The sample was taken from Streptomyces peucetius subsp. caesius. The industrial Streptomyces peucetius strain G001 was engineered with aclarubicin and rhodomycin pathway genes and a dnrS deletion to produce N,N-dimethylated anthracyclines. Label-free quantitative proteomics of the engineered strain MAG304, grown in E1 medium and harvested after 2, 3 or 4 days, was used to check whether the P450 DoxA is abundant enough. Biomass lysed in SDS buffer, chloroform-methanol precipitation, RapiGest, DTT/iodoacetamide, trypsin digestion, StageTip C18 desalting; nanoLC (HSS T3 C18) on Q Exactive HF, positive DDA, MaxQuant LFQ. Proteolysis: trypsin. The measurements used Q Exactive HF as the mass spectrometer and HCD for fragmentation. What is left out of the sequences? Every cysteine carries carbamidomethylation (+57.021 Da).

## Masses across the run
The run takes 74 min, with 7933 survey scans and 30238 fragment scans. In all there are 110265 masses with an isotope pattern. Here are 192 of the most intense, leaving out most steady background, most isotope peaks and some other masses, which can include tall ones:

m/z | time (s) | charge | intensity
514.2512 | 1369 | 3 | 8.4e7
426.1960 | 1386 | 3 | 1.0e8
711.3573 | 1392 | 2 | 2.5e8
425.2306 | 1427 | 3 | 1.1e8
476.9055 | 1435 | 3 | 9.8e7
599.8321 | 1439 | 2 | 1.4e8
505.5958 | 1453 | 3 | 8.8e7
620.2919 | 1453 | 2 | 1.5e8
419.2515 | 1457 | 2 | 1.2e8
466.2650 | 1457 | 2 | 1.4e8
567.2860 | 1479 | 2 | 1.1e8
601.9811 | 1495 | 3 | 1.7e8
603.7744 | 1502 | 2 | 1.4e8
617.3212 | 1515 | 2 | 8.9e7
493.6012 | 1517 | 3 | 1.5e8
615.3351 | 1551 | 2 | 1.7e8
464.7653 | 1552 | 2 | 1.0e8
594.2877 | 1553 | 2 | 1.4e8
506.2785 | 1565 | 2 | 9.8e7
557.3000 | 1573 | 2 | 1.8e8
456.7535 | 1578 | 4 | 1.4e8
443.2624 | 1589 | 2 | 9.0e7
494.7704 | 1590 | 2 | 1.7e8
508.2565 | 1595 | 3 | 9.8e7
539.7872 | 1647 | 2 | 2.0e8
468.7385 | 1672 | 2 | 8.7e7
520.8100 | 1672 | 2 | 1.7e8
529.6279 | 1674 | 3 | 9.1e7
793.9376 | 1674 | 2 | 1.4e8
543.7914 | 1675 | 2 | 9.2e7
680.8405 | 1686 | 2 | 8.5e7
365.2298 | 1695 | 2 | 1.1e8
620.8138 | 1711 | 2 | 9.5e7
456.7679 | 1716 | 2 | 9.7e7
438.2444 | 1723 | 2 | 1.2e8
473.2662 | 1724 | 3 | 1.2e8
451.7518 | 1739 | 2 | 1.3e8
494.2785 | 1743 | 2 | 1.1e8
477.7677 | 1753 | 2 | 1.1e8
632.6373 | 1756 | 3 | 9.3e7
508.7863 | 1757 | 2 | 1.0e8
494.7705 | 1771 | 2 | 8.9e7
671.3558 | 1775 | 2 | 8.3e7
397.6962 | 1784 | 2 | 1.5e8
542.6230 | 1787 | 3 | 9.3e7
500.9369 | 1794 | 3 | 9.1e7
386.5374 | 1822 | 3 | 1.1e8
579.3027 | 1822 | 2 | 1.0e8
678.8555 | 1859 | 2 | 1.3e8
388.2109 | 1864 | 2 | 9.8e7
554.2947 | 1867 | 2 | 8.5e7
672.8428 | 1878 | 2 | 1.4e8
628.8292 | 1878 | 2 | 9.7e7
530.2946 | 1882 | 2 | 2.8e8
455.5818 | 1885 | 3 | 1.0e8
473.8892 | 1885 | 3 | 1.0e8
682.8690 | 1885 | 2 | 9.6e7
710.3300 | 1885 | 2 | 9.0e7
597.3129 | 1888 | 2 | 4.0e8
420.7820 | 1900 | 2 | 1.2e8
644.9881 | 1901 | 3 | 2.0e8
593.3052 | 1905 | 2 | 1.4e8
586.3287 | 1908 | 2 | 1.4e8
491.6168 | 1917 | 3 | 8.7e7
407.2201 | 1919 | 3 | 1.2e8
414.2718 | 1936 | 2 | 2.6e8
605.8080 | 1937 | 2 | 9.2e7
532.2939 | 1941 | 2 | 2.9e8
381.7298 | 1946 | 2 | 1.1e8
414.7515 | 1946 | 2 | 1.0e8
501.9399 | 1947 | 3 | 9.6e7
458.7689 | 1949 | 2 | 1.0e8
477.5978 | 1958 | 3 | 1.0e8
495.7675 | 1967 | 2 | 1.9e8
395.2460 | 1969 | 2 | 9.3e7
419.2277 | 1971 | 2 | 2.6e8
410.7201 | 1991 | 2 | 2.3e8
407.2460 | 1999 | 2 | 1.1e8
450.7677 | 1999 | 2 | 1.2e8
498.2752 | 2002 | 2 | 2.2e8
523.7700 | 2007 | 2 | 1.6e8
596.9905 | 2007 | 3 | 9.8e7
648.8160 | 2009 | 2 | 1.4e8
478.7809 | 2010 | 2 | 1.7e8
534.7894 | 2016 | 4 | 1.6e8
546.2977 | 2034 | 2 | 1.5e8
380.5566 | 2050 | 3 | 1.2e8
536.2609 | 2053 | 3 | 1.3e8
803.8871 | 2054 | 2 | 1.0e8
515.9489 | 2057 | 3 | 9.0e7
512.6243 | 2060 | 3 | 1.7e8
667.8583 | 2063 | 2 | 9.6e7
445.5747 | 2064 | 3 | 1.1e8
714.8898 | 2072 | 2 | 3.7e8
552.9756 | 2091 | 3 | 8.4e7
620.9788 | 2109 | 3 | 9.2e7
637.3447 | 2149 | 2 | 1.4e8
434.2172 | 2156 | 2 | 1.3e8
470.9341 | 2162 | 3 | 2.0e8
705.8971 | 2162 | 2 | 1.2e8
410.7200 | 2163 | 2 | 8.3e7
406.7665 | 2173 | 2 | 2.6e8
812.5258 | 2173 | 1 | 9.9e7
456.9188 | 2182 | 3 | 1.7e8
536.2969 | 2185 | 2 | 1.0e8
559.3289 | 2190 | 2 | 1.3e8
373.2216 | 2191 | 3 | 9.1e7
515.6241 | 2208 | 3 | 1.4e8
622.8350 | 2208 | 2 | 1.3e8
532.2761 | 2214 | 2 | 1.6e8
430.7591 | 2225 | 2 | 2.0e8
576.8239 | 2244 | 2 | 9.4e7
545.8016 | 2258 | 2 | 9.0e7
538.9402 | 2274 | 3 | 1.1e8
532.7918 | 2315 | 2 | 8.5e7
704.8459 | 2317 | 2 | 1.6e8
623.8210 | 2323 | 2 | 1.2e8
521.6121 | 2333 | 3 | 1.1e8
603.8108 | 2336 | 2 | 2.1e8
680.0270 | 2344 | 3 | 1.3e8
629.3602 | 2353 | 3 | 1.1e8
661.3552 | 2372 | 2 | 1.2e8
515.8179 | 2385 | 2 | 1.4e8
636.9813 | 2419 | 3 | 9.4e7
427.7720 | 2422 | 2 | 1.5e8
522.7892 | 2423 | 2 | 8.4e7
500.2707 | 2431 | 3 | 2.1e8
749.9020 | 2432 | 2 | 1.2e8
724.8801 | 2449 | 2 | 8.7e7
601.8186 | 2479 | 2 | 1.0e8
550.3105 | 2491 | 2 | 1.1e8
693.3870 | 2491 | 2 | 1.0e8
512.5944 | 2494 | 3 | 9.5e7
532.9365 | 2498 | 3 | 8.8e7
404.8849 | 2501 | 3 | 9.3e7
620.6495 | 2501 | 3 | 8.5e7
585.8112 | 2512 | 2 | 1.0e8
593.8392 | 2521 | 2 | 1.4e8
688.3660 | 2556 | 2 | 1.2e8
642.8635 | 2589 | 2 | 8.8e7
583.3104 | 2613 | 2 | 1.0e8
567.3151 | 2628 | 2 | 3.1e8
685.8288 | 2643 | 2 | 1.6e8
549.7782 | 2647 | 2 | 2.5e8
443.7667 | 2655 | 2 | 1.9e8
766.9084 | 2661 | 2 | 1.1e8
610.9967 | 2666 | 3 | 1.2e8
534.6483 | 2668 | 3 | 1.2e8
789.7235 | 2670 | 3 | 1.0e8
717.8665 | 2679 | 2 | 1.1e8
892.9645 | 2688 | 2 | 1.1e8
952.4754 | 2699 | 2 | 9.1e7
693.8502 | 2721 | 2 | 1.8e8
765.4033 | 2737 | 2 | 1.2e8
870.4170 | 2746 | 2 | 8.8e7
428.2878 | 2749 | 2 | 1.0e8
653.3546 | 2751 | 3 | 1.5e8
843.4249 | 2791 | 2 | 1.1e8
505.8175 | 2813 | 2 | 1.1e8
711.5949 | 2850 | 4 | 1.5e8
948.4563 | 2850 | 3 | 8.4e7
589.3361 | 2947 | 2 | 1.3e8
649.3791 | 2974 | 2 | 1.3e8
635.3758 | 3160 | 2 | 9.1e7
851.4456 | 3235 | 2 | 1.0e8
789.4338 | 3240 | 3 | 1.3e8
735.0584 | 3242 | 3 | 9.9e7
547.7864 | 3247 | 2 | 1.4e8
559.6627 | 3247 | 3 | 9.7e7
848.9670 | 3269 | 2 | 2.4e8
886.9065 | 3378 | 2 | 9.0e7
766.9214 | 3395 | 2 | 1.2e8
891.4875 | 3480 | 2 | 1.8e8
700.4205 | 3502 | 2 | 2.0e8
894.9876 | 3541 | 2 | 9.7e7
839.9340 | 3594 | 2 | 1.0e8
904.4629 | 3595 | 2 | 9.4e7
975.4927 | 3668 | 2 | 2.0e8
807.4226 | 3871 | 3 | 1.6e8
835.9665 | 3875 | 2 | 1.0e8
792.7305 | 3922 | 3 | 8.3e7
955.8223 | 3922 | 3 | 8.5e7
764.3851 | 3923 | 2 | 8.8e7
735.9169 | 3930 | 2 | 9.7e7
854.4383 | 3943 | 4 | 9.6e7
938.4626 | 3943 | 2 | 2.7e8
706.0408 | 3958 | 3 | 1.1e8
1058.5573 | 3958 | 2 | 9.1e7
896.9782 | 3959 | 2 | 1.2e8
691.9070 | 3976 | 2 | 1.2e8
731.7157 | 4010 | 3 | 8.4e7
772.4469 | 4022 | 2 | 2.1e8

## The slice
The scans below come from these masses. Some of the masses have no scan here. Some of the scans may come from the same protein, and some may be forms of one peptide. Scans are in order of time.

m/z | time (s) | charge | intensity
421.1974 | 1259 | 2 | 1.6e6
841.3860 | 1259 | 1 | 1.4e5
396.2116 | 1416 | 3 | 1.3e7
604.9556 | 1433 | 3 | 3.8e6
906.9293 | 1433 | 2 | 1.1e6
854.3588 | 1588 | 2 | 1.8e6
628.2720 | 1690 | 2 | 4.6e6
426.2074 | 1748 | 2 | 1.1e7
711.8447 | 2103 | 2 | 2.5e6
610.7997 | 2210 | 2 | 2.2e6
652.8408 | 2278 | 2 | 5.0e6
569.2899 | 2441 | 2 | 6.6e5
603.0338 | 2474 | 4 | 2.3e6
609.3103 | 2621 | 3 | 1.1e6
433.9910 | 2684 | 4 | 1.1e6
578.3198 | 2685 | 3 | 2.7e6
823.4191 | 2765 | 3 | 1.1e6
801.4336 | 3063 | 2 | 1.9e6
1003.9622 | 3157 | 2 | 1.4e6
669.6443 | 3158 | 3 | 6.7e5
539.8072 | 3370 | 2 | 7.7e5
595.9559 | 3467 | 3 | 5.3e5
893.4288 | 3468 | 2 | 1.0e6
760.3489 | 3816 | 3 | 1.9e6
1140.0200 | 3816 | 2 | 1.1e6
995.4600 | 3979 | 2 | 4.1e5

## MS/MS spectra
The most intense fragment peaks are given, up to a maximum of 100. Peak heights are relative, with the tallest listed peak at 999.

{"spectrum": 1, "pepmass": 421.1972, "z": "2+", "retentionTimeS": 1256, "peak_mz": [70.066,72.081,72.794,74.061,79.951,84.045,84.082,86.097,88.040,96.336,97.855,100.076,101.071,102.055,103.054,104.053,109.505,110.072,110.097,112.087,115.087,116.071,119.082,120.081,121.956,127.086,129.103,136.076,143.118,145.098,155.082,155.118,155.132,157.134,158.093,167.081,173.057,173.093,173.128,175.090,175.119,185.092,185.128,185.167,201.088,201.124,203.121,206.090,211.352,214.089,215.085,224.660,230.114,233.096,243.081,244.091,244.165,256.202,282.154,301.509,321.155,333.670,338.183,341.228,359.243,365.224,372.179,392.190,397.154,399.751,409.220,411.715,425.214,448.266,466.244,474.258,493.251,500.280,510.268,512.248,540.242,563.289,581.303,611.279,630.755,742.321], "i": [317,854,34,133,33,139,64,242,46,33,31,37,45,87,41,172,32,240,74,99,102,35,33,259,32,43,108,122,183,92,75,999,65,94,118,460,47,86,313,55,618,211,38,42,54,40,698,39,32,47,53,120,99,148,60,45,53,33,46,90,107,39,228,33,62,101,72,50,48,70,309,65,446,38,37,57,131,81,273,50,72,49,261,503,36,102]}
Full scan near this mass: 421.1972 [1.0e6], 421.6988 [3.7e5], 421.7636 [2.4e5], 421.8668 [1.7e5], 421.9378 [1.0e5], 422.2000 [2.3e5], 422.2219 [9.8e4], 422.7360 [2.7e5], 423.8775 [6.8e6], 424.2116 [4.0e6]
Marked peaks:
72.081	Imm-V
203.121	a2
175.119	y1
611.279	y5
425.214	y3
338.183	y2
104.053	Imm-M
136.076	Imm-Y
158.093	y1-NH3
321.155	y2-NH3
742.321	y6
112.087	Imm-R-NH3
540.242	y4
88.040	Imm-D
Ranking:
1. VMADSYR	firm
Source protein: Flavin-dependent thymidylate synthase (thyX, A0ABY6IF17)

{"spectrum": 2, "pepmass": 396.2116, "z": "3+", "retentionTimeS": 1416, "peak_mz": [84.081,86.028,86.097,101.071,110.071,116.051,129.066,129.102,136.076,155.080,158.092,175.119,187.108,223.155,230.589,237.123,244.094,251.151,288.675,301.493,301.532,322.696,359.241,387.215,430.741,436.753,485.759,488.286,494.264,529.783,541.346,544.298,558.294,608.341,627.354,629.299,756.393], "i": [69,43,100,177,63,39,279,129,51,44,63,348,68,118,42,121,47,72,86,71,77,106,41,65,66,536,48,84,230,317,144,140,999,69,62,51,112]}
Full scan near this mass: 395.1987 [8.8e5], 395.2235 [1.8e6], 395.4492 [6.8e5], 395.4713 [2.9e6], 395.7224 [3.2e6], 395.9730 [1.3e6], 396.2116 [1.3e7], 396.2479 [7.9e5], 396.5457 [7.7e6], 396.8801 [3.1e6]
Marked peaks:
558.294	y10^2
436.753	y7^2
175.119	y1
529.783	y9^2
129.066	b2
494.264	y8^2
101.071	a2
756.393	y6-NH3
322.696	y5^2
86.097	Imm-L/I
488.286	y4
387.215	y6^2
158.092	y1-NH3
627.354	y5-NH3
485.759	y8-NH3^2
244.094	internal GAD
359.241	y3
Ranking:
1. AGADVEREALR	firm

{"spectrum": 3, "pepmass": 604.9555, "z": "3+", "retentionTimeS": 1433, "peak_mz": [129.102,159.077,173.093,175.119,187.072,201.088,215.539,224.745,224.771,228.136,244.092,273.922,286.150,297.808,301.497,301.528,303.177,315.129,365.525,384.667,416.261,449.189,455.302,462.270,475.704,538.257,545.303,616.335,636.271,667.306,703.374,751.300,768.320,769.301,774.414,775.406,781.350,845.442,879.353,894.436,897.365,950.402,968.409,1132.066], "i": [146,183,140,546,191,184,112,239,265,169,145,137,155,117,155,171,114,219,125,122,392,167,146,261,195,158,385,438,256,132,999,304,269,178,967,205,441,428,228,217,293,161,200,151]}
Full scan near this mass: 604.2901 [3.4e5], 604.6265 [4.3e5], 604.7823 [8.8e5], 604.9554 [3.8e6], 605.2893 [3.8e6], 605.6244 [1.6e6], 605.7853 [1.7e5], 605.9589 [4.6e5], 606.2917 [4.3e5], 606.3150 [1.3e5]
Marked peaks:
703.374	y6
774.414	y7
175.119	y1
616.335	y5
845.442	y8
416.261	y3
545.303	y4
751.300	b8-H2O
897.365	b9
636.271	b7-H2O
879.353	b9-H2O
315.129	internal ADQ
968.409	b10
475.704	b10-H2O^2
187.072	internal AD
201.088	b2
159.077	internal AS
769.301	b8
449.189	b9^2
950.402	b10-H2O
538.257	y16^3
286.150	y2-NH3
244.092	internal DQ
173.093	a2
303.177	y2
Ranking:
1. EASSHAADQAAASAELQR	firm

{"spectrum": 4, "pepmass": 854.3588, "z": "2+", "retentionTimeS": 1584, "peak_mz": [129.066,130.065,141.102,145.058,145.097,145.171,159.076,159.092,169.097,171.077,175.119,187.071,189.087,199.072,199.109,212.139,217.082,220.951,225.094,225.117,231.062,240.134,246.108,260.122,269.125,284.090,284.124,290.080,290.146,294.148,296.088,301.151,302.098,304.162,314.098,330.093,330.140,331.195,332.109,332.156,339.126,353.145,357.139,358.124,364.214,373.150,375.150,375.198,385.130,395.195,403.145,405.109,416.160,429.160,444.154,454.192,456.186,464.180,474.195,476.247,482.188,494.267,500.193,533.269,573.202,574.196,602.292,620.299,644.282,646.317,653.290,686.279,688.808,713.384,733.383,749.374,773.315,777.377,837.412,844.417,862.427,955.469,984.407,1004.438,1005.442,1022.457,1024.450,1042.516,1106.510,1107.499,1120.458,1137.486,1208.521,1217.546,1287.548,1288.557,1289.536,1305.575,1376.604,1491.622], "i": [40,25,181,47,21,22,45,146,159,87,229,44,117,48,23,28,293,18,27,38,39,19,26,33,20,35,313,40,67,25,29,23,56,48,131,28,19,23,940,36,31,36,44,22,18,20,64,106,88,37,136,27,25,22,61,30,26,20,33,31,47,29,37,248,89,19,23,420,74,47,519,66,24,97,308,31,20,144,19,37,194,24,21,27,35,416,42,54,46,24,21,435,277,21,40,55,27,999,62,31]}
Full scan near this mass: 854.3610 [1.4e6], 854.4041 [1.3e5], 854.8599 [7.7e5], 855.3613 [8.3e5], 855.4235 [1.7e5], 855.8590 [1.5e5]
Marked peaks:
1305.575	y12
653.290	y12^2
1137.486	y10
620.299	y6
1022.457	y9
284.124	internal EGP
733.383	y7
217.082	b2
1208.521	y11
533.269	y5
175.119	y1
862.427	y8
141.102	internal PA-CO
169.097	internal PA
403.145	b4
189.087	a2
375.198	y3
644.282	y12-H2O^2
686.279	internal PADCEL
375.150	a4
444.154	internal PADC
302.098	internal DEG
1288.557	y12-NH3
199.072	b2-H2O
304.162	y2
482.188	b5-H2O
159.076	internal GT
187.071	internal EG
290.080	internal CE
500.193	b5
844.417	y8-H2O
284.090	internal DEG-H2O
1005.442	y9-H2O isotope
476.247	y4
1004.438	y9-H2O
405.109	internal DCE
246.108	internal SGT
602.292	y6-H2O
1120.458	y10-NH3
Ranking:
1. TDEGPADCELSGTAER	firm
Source protein: Maleylpyruvate isomerase family mycothiol-dependent enzyme (OGH68_04155, A0ABY6I374)

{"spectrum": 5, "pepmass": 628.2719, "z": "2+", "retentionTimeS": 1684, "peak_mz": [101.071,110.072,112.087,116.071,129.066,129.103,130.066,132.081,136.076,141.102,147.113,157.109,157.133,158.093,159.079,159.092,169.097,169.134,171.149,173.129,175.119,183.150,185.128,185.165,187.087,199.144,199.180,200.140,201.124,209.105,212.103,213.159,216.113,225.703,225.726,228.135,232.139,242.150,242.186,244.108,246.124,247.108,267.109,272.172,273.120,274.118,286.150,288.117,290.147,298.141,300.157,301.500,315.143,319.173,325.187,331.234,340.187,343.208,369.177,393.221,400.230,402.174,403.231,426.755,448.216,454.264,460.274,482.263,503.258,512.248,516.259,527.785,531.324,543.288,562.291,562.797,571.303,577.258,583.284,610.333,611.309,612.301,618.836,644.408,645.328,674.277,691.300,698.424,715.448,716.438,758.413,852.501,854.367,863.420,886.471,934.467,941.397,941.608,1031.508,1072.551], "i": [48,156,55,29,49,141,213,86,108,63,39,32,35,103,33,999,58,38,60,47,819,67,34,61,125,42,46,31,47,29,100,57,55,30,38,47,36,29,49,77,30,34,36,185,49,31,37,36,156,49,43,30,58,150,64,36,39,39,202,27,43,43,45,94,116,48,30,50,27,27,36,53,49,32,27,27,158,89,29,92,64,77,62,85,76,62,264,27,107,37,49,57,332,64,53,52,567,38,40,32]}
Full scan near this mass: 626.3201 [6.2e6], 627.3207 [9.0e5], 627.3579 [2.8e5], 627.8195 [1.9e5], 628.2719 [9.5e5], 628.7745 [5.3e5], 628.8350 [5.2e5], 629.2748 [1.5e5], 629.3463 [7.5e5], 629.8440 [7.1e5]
Marked peaks:
159.092	Imm-W
175.119	y1
941.397	y8
854.367	y7
691.300	y6
319.173	y3
448.216	y4
136.076	Imm-Y
158.093	y1-NH3
577.258	y5
244.108	internal GW
674.277	y6-NH3
315.143	b3
112.087	Imm-R-NH3
216.113	internal GW-CO
129.066	b2
101.071	a2
402.174	b4
232.139	y2
157.109	y1-H2O
274.118	internal WS
246.124	internal WS-CO
Ranking:
1. AGWSYNEESGR	firm
Source protein: Flavin-dependent thymidylate synthase (thyX, A0ABY6IF17)

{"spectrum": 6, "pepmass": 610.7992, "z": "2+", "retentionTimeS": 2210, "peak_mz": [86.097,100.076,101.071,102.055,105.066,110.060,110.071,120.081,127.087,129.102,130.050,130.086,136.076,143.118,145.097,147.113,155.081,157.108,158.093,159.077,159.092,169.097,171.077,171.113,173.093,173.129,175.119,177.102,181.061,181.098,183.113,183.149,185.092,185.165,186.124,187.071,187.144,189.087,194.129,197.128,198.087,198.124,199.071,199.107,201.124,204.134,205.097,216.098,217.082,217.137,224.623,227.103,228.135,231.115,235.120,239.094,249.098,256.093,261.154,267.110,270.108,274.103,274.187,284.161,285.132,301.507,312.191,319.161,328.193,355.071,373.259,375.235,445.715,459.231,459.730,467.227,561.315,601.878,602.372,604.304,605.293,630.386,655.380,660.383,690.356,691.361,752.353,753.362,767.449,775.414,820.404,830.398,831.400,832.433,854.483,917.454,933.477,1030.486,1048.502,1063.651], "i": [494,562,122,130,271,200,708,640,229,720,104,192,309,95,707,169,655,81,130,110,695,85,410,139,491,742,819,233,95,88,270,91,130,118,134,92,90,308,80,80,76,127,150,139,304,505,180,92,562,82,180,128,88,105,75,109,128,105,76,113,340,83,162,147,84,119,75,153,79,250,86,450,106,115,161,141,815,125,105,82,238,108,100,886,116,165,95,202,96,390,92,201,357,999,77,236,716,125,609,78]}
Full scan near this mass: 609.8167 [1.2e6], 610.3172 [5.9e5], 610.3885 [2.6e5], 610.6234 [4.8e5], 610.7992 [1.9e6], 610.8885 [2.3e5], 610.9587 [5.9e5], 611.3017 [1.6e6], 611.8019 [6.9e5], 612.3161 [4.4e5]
Marked peaks:
832.433	y7
660.383	y5
175.119	y1
561.315	y4
933.477	y8
145.097	a2
159.092	Imm-W
155.081	b2-H2O
1048.502	y9
173.093	b2
375.235	y3
775.414	y6
270.108	b3-H2O
274.187	y2
158.093	y1-NH3
1030.486	y9-H2O
256.093	internal DTG-H2O
274.103	internal DTG
157.108	y1-H2O
Ranking:
1. ATDTGDVWTVR	firm
Source protein: Maleylpyruvate isomerase family mycothiol-dependent enzyme (OGH68_04155, A0ABY6I374)

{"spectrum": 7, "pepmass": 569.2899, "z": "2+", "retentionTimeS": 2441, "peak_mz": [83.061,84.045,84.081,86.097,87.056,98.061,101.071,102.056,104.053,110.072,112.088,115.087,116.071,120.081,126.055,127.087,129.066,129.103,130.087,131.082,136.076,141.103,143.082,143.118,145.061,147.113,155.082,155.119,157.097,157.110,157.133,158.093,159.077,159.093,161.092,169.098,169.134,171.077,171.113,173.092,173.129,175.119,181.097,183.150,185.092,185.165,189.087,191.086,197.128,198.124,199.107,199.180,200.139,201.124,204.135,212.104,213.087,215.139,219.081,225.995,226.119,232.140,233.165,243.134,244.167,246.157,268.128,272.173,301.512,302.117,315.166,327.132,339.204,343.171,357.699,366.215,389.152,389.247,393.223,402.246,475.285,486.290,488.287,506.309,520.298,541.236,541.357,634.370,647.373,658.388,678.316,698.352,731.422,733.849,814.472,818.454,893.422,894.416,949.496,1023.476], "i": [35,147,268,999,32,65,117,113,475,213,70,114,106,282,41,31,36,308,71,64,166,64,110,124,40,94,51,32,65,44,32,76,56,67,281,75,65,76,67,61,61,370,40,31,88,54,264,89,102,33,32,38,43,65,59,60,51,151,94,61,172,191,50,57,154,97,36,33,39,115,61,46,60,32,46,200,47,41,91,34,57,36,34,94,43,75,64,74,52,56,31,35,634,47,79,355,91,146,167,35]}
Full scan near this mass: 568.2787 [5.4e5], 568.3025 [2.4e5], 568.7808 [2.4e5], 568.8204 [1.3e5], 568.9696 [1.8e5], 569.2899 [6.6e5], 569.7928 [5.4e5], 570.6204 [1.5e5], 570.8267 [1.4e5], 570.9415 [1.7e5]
Marked peaks:
86.097	Imm-L/I
731.422	y6
104.053	Imm-M
175.119	y1
818.454	y7
120.081	Imm-F
161.092	a2
189.087	b2
366.215	y6^2
226.119	internal PQ
949.496	y8
84.045	Imm-Q-NH3
101.071	Imm-Q
302.117	b3-H2O
246.157	y2
506.309	y4
219.081	internal SM
393.223	y3
191.086	internal SM-CO
185.092	internal SP
171.077	b2-H2O
158.093	y1-NH3
634.370	y5
112.088	Imm-R-NH3
157.097	internal SP-CO
339.204	internal PQL
389.152	b4-H2O
357.699	y6-NH3^2
157.110	y1-H2O
198.124	internal PQ-CO
Ranking:
1. TSMSPQLFAR	firm
Source protein: Alanine racemase (OGH68_23410, A0ABY6IAT9)

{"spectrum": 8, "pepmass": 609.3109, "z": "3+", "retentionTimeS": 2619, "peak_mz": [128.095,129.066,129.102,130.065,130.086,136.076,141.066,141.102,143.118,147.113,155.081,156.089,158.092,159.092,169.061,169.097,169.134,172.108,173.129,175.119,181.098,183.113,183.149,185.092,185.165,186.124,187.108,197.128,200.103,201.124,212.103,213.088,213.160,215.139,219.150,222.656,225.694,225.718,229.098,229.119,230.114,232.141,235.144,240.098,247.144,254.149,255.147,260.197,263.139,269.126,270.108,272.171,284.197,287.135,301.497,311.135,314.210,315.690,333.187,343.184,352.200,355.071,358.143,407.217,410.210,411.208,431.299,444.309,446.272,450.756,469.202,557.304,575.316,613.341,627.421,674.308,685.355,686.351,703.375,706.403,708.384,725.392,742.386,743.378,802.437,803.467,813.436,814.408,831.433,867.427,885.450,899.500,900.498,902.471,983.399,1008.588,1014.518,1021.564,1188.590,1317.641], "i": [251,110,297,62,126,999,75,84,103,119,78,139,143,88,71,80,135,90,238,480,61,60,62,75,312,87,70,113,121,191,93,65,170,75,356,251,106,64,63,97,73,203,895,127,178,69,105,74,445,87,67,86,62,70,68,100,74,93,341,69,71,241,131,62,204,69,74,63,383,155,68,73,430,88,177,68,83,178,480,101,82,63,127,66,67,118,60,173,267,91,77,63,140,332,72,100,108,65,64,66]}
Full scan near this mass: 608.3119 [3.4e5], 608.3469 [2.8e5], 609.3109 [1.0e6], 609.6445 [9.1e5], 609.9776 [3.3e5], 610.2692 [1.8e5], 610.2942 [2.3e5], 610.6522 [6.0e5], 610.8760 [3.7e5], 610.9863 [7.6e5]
Marked peaks:
136.076	Imm-Y
235.144	a2
175.119	y1
703.375	y6
263.139	b2
575.316	y5
446.272	y4
219.150	internal VF-CO
333.187	y3
902.471	y8
831.433	y7
410.210	b3
232.141	y2
201.124	internal VE-CO
686.351	y6-NH3
247.144	internal VF
814.408	y7-NH3
158.092	y1-NH3
200.103	internal QA
197.128	internal LT-H2O
229.119	internal VE
212.103	internal TQ-H2O
172.108	internal QA-CO
269.126	internal GTQ-H2O
885.450	y8-NH3
215.139	internal LT
557.304	y5-H2O
230.114	internal TQ
287.135	internal GTQ
343.184	y6-H2O^2
1317.641	y12
1188.590	y11
407.217	y7-H2O^2
Ranking:
1. YVFVEGTQAQQELTGR	firm
Source protein: Flavin-dependent thymidylate synthase (thyX, A0ABY6IF17)

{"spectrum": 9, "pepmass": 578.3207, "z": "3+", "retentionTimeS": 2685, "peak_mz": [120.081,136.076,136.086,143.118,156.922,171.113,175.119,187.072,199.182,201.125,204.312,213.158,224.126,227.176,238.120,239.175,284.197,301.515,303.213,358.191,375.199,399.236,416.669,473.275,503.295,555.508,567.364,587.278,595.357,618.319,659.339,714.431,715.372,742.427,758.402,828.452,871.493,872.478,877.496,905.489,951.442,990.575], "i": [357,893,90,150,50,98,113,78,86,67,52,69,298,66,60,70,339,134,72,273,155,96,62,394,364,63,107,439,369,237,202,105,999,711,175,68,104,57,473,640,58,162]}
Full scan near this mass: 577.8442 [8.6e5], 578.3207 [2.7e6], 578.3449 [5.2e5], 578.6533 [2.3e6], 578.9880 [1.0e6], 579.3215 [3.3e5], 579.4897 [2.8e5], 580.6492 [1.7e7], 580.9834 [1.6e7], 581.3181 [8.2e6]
Marked peaks:
715.372	y6
136.076	Imm-Y
742.427	b6
905.489	b7
877.496	a7
595.357	b5
503.295	y4
120.081	Imm-F
358.191	y6^2
618.319	y5
659.339	y11-NH3^2
567.364	a5
714.431	a6
399.236	b3
187.072	internal DA
303.213	y2
828.452	y7
Ranking:
1. RLEPVFYIPDAERK	firm
Source protein: Flavin-dependent thymidylate synthase (thyX, A0ABY6IF17)
Likely co-fragmented peptide: GLLLVGEPGTAK [z=2] - b2 171.113, b3 284.197, y5 473.275, y8 758.402, y9 871.493

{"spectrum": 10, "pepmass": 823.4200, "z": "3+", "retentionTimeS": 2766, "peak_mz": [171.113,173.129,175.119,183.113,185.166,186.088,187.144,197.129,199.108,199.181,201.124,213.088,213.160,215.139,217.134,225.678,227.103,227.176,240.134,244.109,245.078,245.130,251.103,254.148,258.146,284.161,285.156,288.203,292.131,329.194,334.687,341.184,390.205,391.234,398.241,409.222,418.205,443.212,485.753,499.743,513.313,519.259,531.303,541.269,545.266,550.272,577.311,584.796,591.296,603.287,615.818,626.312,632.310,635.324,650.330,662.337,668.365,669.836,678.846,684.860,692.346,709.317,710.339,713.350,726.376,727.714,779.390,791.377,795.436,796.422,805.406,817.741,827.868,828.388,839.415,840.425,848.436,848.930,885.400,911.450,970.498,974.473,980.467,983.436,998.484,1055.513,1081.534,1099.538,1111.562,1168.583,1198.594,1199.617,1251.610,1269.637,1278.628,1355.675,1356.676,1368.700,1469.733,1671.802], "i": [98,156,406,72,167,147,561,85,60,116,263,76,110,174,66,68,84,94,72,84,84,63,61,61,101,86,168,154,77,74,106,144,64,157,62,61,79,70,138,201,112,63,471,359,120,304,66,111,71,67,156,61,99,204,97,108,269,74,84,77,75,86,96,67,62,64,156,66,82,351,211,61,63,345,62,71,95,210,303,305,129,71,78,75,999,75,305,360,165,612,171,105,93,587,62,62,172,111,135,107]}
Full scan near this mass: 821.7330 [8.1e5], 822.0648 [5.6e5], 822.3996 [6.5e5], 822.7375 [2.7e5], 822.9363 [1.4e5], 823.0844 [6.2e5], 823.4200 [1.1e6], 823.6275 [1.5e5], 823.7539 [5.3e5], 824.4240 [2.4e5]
Marked peaks:
998.484	b10
1168.583	y10
1269.637	y11
187.144	internal IT-CO
531.303	y4
175.119	y1
1099.538	b11
541.269	b11-H2O^2
796.422	y6
828.388	b8
911.450	y7
1081.534	b11-H2O
550.272	b11^2
885.400	b9
668.365	y5
201.124	internal TV
635.324	y11^2
499.743	b10^2
215.139	internal IT
1356.676	b14
1198.594	b12
1111.562	y9
779.390	y6-NH3
173.129	internal TV-CO
288.203	y2
1469.733	b15
970.498	a10
545.266	b5
1368.700	y12
584.796	y10^2
1671.802	b17
334.687	y5^2
258.146	internal VTG
171.113	internal GI
650.330	b13^2
1251.610	y11-H2O
197.129	internal IT-H2O
244.109	internal GW
678.846	b14^2
980.467	b10-H2O
684.860	y12^2
669.836	b14-H2O^2
183.113	internal TV-H2O
240.134	internal VTG-H2O
591.296	b12-NH3^2
443.212	b9^2
713.350	b7
390.205	y6-NH3^2
726.376	b15-H2O^2
626.312	y11-H2O^2
Ranking:
1. TGETRPADGITVTGLSDQHGWLR with an M+1 precursor	firm
Source protein: Alanine racemase (OGH68_23410, A0ABY6IAT9)

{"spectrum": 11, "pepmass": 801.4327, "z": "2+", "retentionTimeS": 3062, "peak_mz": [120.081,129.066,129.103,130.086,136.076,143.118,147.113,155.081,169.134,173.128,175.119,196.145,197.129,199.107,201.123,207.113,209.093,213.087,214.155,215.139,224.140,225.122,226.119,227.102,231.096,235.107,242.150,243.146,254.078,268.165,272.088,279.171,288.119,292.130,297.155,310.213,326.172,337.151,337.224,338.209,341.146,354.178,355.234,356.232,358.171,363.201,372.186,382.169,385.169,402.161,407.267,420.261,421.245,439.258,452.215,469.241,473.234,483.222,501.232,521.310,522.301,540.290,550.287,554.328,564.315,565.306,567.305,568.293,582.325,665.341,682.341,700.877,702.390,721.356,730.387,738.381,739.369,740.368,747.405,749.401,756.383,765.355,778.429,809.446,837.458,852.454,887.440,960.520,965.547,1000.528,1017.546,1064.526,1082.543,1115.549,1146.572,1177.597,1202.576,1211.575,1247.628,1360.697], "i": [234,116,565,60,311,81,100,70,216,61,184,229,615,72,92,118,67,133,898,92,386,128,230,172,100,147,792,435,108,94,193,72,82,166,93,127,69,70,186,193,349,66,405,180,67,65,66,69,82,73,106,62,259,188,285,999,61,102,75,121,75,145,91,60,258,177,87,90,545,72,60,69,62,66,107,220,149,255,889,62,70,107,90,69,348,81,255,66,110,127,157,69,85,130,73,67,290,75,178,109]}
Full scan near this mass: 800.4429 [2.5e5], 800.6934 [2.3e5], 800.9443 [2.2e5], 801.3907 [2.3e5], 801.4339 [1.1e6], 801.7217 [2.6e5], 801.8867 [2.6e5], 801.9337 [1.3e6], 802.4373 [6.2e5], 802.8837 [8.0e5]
Marked peaks:
469.241	internal PENK
214.155	a2
747.405	y6
242.150	b2
582.325	internal PENKL
355.234	b3
224.140	b2-H2O
341.146	internal PEN
837.458	b9-H2O
120.081	Imm-F
738.381	b8-H2O
338.209	b3-NH3
439.258	b4-NH3
337.224	b3-H2O
356.232	internal NKL
1247.628	y12
1017.546	y10
739.369	b8-NH3
225.122	b2-NH3
1000.528	y10-NH3
521.310	y4
1360.697	y13
730.387	y6-NH3
407.267	y3
568.293	b5-NH3
567.305	b5-H2O
288.119	internal TEG
1146.572	y11
279.171	y2
756.383	b8
326.172	internal VPE
1064.526	b11-NH3
1177.597	b12-H2O
354.178	internal ENK-H2O
372.186	internal ENK
960.520	y9
682.341	b7-NH3
Ranking:
1. QLITEGGGVPENKLF	firm

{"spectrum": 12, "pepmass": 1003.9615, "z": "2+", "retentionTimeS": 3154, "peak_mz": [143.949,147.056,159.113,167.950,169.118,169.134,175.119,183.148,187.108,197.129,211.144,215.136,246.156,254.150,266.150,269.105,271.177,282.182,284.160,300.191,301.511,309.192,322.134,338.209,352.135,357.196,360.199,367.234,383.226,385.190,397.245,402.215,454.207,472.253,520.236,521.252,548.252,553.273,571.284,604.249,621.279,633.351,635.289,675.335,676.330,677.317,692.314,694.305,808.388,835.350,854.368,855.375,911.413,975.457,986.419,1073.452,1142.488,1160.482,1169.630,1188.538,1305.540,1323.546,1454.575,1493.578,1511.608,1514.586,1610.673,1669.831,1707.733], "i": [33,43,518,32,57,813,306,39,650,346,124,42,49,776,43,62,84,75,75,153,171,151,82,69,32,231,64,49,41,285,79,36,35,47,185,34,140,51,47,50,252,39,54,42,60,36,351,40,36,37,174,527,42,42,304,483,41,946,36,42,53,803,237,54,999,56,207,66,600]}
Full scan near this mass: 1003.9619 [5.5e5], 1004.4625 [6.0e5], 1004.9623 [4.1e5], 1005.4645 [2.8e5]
Marked peaks:
1511.608	y13
1160.482	y10
169.134	internal PV-CO
1323.546	y11
254.150	internal PVG
187.108	b2
1707.733	y15
855.375	y7
159.113	a2
1073.452	y9
692.314	y6
197.129	internal PV
175.119	y1
986.419	y8
385.190	internal PVGM
621.279	y5
1454.575	y12
1610.673	y14
854.368	y15^2
300.191	b3
548.252	internal PVGMY
211.144	internal LP
397.245	b4
282.182	b3-H2O
360.199	y3
635.289	internal PVGMYS
1305.540	y11-H2O
604.249	y5-NH3
367.234	internal LPVG
246.156	y2
183.148	internal LP-CO
352.135	internal GMY
Ranking:
1. SVLPVGMYSSMYATCNAR	firm
Source protein: Flavin-dependent thymidylate synthase (thyX, A0ABY6IF17)

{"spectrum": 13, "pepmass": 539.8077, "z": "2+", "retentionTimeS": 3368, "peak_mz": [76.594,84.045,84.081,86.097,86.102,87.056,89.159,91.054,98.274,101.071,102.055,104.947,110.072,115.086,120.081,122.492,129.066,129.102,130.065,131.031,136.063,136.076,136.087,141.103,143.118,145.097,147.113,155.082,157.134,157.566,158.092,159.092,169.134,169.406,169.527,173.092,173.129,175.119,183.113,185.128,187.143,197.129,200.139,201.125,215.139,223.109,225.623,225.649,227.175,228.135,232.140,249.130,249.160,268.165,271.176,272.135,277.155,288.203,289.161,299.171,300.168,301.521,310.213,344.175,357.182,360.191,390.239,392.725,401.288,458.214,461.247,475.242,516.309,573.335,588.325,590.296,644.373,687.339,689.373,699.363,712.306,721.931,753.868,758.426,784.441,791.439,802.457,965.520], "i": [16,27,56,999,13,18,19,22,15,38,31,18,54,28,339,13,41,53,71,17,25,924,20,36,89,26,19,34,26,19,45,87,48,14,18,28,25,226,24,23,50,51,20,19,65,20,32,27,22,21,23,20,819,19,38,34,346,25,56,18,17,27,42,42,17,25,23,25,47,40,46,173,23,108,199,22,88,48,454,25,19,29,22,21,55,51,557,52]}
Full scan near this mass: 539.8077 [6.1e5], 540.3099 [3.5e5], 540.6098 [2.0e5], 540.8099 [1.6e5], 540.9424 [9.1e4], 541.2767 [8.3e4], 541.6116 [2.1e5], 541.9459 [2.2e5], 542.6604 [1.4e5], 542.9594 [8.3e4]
Marked peaks:
86.097	Imm-L/I
136.076	Imm-Y
249.160	a2
802.457	y6
689.373	y5
277.155	b2
175.119	y1
588.325	y4
475.242	y3
159.092	Imm-W
215.139	internal LT
289.161	y2
784.441	y6-H2O
965.520	y7
197.129	internal LT-H2O
187.143	internal LT-CO
158.092	y1-NH3
458.214	y3-NH3
272.135	y2-NH3
392.725	y6-H2O^2
390.239	b3
87.056	Imm-N
300.168	internal LW
Ranking:
1. LYLTLWNR	firm
Source protein: Maleylpyruvate isomerase family mycothiol-dependent enzyme (OGH68_04155, A0ABY6I374)

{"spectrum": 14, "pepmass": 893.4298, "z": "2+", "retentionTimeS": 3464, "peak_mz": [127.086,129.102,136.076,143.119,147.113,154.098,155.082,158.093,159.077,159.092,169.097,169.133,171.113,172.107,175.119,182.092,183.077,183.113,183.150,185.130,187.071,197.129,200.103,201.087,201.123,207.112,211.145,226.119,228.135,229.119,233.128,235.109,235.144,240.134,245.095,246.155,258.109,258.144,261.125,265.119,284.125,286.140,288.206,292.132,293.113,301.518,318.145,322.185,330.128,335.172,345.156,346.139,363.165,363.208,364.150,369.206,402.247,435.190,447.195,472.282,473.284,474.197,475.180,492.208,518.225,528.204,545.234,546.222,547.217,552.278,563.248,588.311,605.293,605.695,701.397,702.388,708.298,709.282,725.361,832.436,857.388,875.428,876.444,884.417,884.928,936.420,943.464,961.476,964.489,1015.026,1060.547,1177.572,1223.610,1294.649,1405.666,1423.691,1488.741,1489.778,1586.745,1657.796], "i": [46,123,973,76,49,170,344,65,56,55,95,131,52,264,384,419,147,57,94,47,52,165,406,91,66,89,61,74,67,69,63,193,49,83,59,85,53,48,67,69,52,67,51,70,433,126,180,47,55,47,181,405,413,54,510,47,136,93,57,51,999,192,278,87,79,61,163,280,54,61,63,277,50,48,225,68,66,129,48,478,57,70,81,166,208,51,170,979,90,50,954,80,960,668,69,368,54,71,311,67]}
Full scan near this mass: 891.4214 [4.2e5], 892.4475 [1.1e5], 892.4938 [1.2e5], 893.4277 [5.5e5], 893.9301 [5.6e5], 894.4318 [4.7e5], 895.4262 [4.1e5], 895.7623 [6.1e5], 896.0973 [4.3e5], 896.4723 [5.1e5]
Marked peaks:
473.284	y5
961.476	y9
136.076	Imm-Y
1223.610	y11
1060.547	y10
1294.649	y12
364.150	internal AYE
832.436	y8
293.113	internal YE
182.092	b2-H2O
363.165	b3
200.103	b2
346.139	b3-NH3
175.119	y1
1423.691	y13
1586.745	y14
546.222	b5-NH3
475.180	b4-NH3
588.311	y6
172.107	a2
701.397	y7
235.109	internal AY
474.197	b4-H2O
345.156	b3-H2O
943.464	y9-H2O
884.417	p-H2O^2
545.234	b5-H2O
183.077	b2-NH3
402.247	y4
709.282	b6-NH3
435.190	internal AYEA
201.087	internal EA
207.112	internal AY-CO
492.208	b4
246.155	y2
143.119	internal VA-CO
229.119	internal VE
1405.666	y13-H2O
265.119	internal YE-CO
1657.796	y15
228.135	internal AGV
708.298	b6-H2O
201.123	internal VE-CO
158.093	y1-NH3
563.248	b5
159.077	internal DA-CO
171.113	internal VA
187.071	internal DA
936.420	b8-H2O
335.172	a3
Ranking:
1. QAYEAYVEMLDAGVAR	firm
Source protein: Flavin-dependent thymidylate synthase (thyX, A0ABY6IF17)

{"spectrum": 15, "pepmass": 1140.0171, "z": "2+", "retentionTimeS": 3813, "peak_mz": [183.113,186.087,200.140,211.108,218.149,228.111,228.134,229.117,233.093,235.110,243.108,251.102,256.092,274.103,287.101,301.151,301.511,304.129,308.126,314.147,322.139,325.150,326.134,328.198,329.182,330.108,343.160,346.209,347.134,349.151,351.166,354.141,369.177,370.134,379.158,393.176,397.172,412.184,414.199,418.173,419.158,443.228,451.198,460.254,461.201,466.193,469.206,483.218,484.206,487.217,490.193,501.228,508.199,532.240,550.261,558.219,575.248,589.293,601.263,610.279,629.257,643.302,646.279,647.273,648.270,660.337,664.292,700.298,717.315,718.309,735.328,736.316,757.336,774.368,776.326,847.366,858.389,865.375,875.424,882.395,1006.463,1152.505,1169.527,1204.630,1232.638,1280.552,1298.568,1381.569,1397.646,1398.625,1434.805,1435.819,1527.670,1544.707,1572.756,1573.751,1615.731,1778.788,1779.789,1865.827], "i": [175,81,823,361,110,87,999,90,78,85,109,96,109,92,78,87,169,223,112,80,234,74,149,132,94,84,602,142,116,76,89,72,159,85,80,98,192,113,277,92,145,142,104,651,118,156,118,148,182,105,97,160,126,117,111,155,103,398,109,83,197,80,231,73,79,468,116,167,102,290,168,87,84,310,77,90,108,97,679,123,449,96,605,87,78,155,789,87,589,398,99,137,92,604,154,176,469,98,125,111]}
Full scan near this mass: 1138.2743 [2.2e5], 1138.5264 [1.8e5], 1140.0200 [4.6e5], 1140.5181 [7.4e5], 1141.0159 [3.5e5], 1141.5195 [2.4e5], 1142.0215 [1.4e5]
Marked peaks:
228.134	b2
200.140	a2
1298.568	y11
875.424	y8
460.254	y4
1169.527	y10
1544.707	y13
343.160	b3
1397.646	y12
1615.731	y14
660.337	y6
1006.463	y9
589.293	y5
211.108	b2-NH3
774.368	y7
718.309	b7-NH3
414.199	b4
322.139	internal ASY
646.279	b6-H2O
304.129	internal ASY-H2O
397.172	b4-NH3
484.206	b5-NH3
735.328	b7
501.228	b5
1280.552	y11-H2O
326.134	b3-NH3
483.218	b5-H2O
346.209	y3
443.228	y4-NH3
328.198	y3-H2O
1779.789	y15 isotope
882.395	b8
469.206	internal SYAF
664.292	b6
1865.827	y16
218.149	y2
243.108	internal NQ
256.092	internal DAS-H2O
858.389	y8-NH3
717.315	b7-H2O
393.176	internal ASYA
1778.788	y15
865.375	b8-NH3
1152.505	y10-NH3
251.102	internal SY
329.182	y3-NH3
418.173	internal MTNA
1527.670	y13-NH3
274.103	internal DAS
229.117	internal LD
235.110	internal YA
757.336	y7-NH3
186.087	internal NA
314.147	internal NQA
643.302	y6-NH3
233.093	internal MT
325.150	b3-H2O
647.273	b6-NH3
Ranking:
1. NLDASYAFVEYMTNAENQAK	firm

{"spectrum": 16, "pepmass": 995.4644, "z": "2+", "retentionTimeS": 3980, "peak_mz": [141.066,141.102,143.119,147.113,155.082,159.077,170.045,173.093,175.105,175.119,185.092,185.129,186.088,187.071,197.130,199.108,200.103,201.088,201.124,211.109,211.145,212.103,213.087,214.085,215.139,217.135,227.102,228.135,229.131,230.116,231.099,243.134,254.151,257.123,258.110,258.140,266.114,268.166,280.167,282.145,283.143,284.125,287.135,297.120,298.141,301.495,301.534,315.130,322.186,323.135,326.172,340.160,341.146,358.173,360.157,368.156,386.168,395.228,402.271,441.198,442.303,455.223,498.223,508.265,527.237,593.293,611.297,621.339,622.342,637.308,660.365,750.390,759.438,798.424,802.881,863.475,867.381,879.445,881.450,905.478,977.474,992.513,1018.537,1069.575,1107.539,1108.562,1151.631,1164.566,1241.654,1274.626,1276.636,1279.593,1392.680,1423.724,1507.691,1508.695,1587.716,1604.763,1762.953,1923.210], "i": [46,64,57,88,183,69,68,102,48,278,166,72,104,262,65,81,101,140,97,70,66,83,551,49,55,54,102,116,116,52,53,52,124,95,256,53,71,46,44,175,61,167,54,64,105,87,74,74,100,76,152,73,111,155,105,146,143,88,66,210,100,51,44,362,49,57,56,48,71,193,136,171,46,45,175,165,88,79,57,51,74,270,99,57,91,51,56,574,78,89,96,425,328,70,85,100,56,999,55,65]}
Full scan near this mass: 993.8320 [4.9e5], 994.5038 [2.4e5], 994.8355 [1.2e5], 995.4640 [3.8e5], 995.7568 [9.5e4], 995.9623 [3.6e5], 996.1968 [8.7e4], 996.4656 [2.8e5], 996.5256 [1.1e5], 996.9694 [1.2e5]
Marked peaks:
1604.763	y13
1164.566	y9
1279.593	y10
508.265	y3
1392.680	y11
175.119	y1
992.513	y7
258.110	internal AGE
441.198	internal PDLD
637.308	y4
802.881	y13^2
750.390	y5
284.125	internal GEP
863.475	y6
358.173	a5
326.172	internal PDL
368.156	b5-H2O
386.168	b5
229.131	a4
186.088	internal GAG
200.103	b3
322.186	y2
1508.695	y12 isotope
257.123	b4
1107.539	y8
1507.691	y12
315.130	internal GAGE
266.114	internal GEP-H2O
1587.716	y13-NH3
Ranking:
1. AGAGEPDLDGDELLEWFR	firm
Source protein: Maleylpyruvate isomerase family mycothiol-dependent enzyme (OGH68_04155, A0ABY6I374)

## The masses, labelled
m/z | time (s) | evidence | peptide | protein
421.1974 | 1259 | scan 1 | VMADSYR | thyX
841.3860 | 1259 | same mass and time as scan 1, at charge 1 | VMADSYR | thyX
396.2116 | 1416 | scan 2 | AGADVEREALR | -
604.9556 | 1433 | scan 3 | EASSHAADQAAASAELQR | -
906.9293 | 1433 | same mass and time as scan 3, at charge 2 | EASSHAADQAAASAELQR | -
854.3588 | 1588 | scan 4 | TDEGPADCELSGTAER | Maleylpyruvate isomerase family mycothiol-dependent enzyme (A0ABY6I374)
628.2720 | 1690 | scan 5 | AGWSYNEESGR | thyX
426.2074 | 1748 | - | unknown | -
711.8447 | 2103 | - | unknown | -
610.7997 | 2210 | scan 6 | ATDTGDVWTVR | Maleylpyruvate isomerase family mycothiol-dependent enzyme (A0ABY6I374)
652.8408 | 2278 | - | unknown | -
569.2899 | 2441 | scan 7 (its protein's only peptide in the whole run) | TSMSPQLFAR | Alanine racemase (A0ABY6IAT9) (rests on one peptide)
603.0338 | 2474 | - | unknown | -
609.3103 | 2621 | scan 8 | YVFVEGTQAQQELTGR | thyX
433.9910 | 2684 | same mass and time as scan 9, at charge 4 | RLEPVFYIPDAERK | thyX
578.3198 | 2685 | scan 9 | RLEPVFYIPDAERK | thyX
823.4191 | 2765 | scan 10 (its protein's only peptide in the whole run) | TGETRPADGITVTGLSDQHGWLR with an M+1 precursor | Alanine racemase (A0ABY6IAT9) (rests on one peptide)
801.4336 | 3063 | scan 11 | QLITEGGGVPENKLF | -
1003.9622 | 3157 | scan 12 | SVLPVGMYSSMYATCNAR | thyX
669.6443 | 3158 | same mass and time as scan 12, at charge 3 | SVLPVGMYSSMYATCNAR | thyX
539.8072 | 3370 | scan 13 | LYLTLWNR | Maleylpyruvate isomerase family mycothiol-dependent enzyme (A0ABY6I374)
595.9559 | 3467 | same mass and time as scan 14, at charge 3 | QAYEAYVEMLDAGVAR | thyX
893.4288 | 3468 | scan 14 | QAYEAYVEMLDAGVAR | thyX
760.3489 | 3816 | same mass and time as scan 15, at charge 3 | NLDASYAFVEYMTNAENQAK | -
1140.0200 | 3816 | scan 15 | NLDASYAFVEYMTNAENQAK | -
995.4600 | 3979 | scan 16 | AGAGEPDLDGDELLEWFR | Maleylpyruvate isomerase family mycothiol-dependent enzyme (A0ABY6I374)

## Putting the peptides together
- Scans 1, 5, 8, 9, 12 and 14: 6 peptides of Flavin-dependent thymidylate synthase (thyX, A0ABY6IF17). These scans cover residues 95-105, 108-121, 131-169 and 174-191 of its 246 residues.
- Scans 4, 6, 13 and 16: 4 peptides of Maleylpyruvate isomerase family mycothiol-dependent enzyme (OGH68_04155, A0ABY6I374). These scans cover residues 65-82, 176-186 and 197-220 of its 247 residues.
- Scans 7 and 10: 2 peptides of Alanine racemase (OGH68_23410, A0ABY6IAT9). These scans cover residues 82-91 and 356-378 of its 426 residues.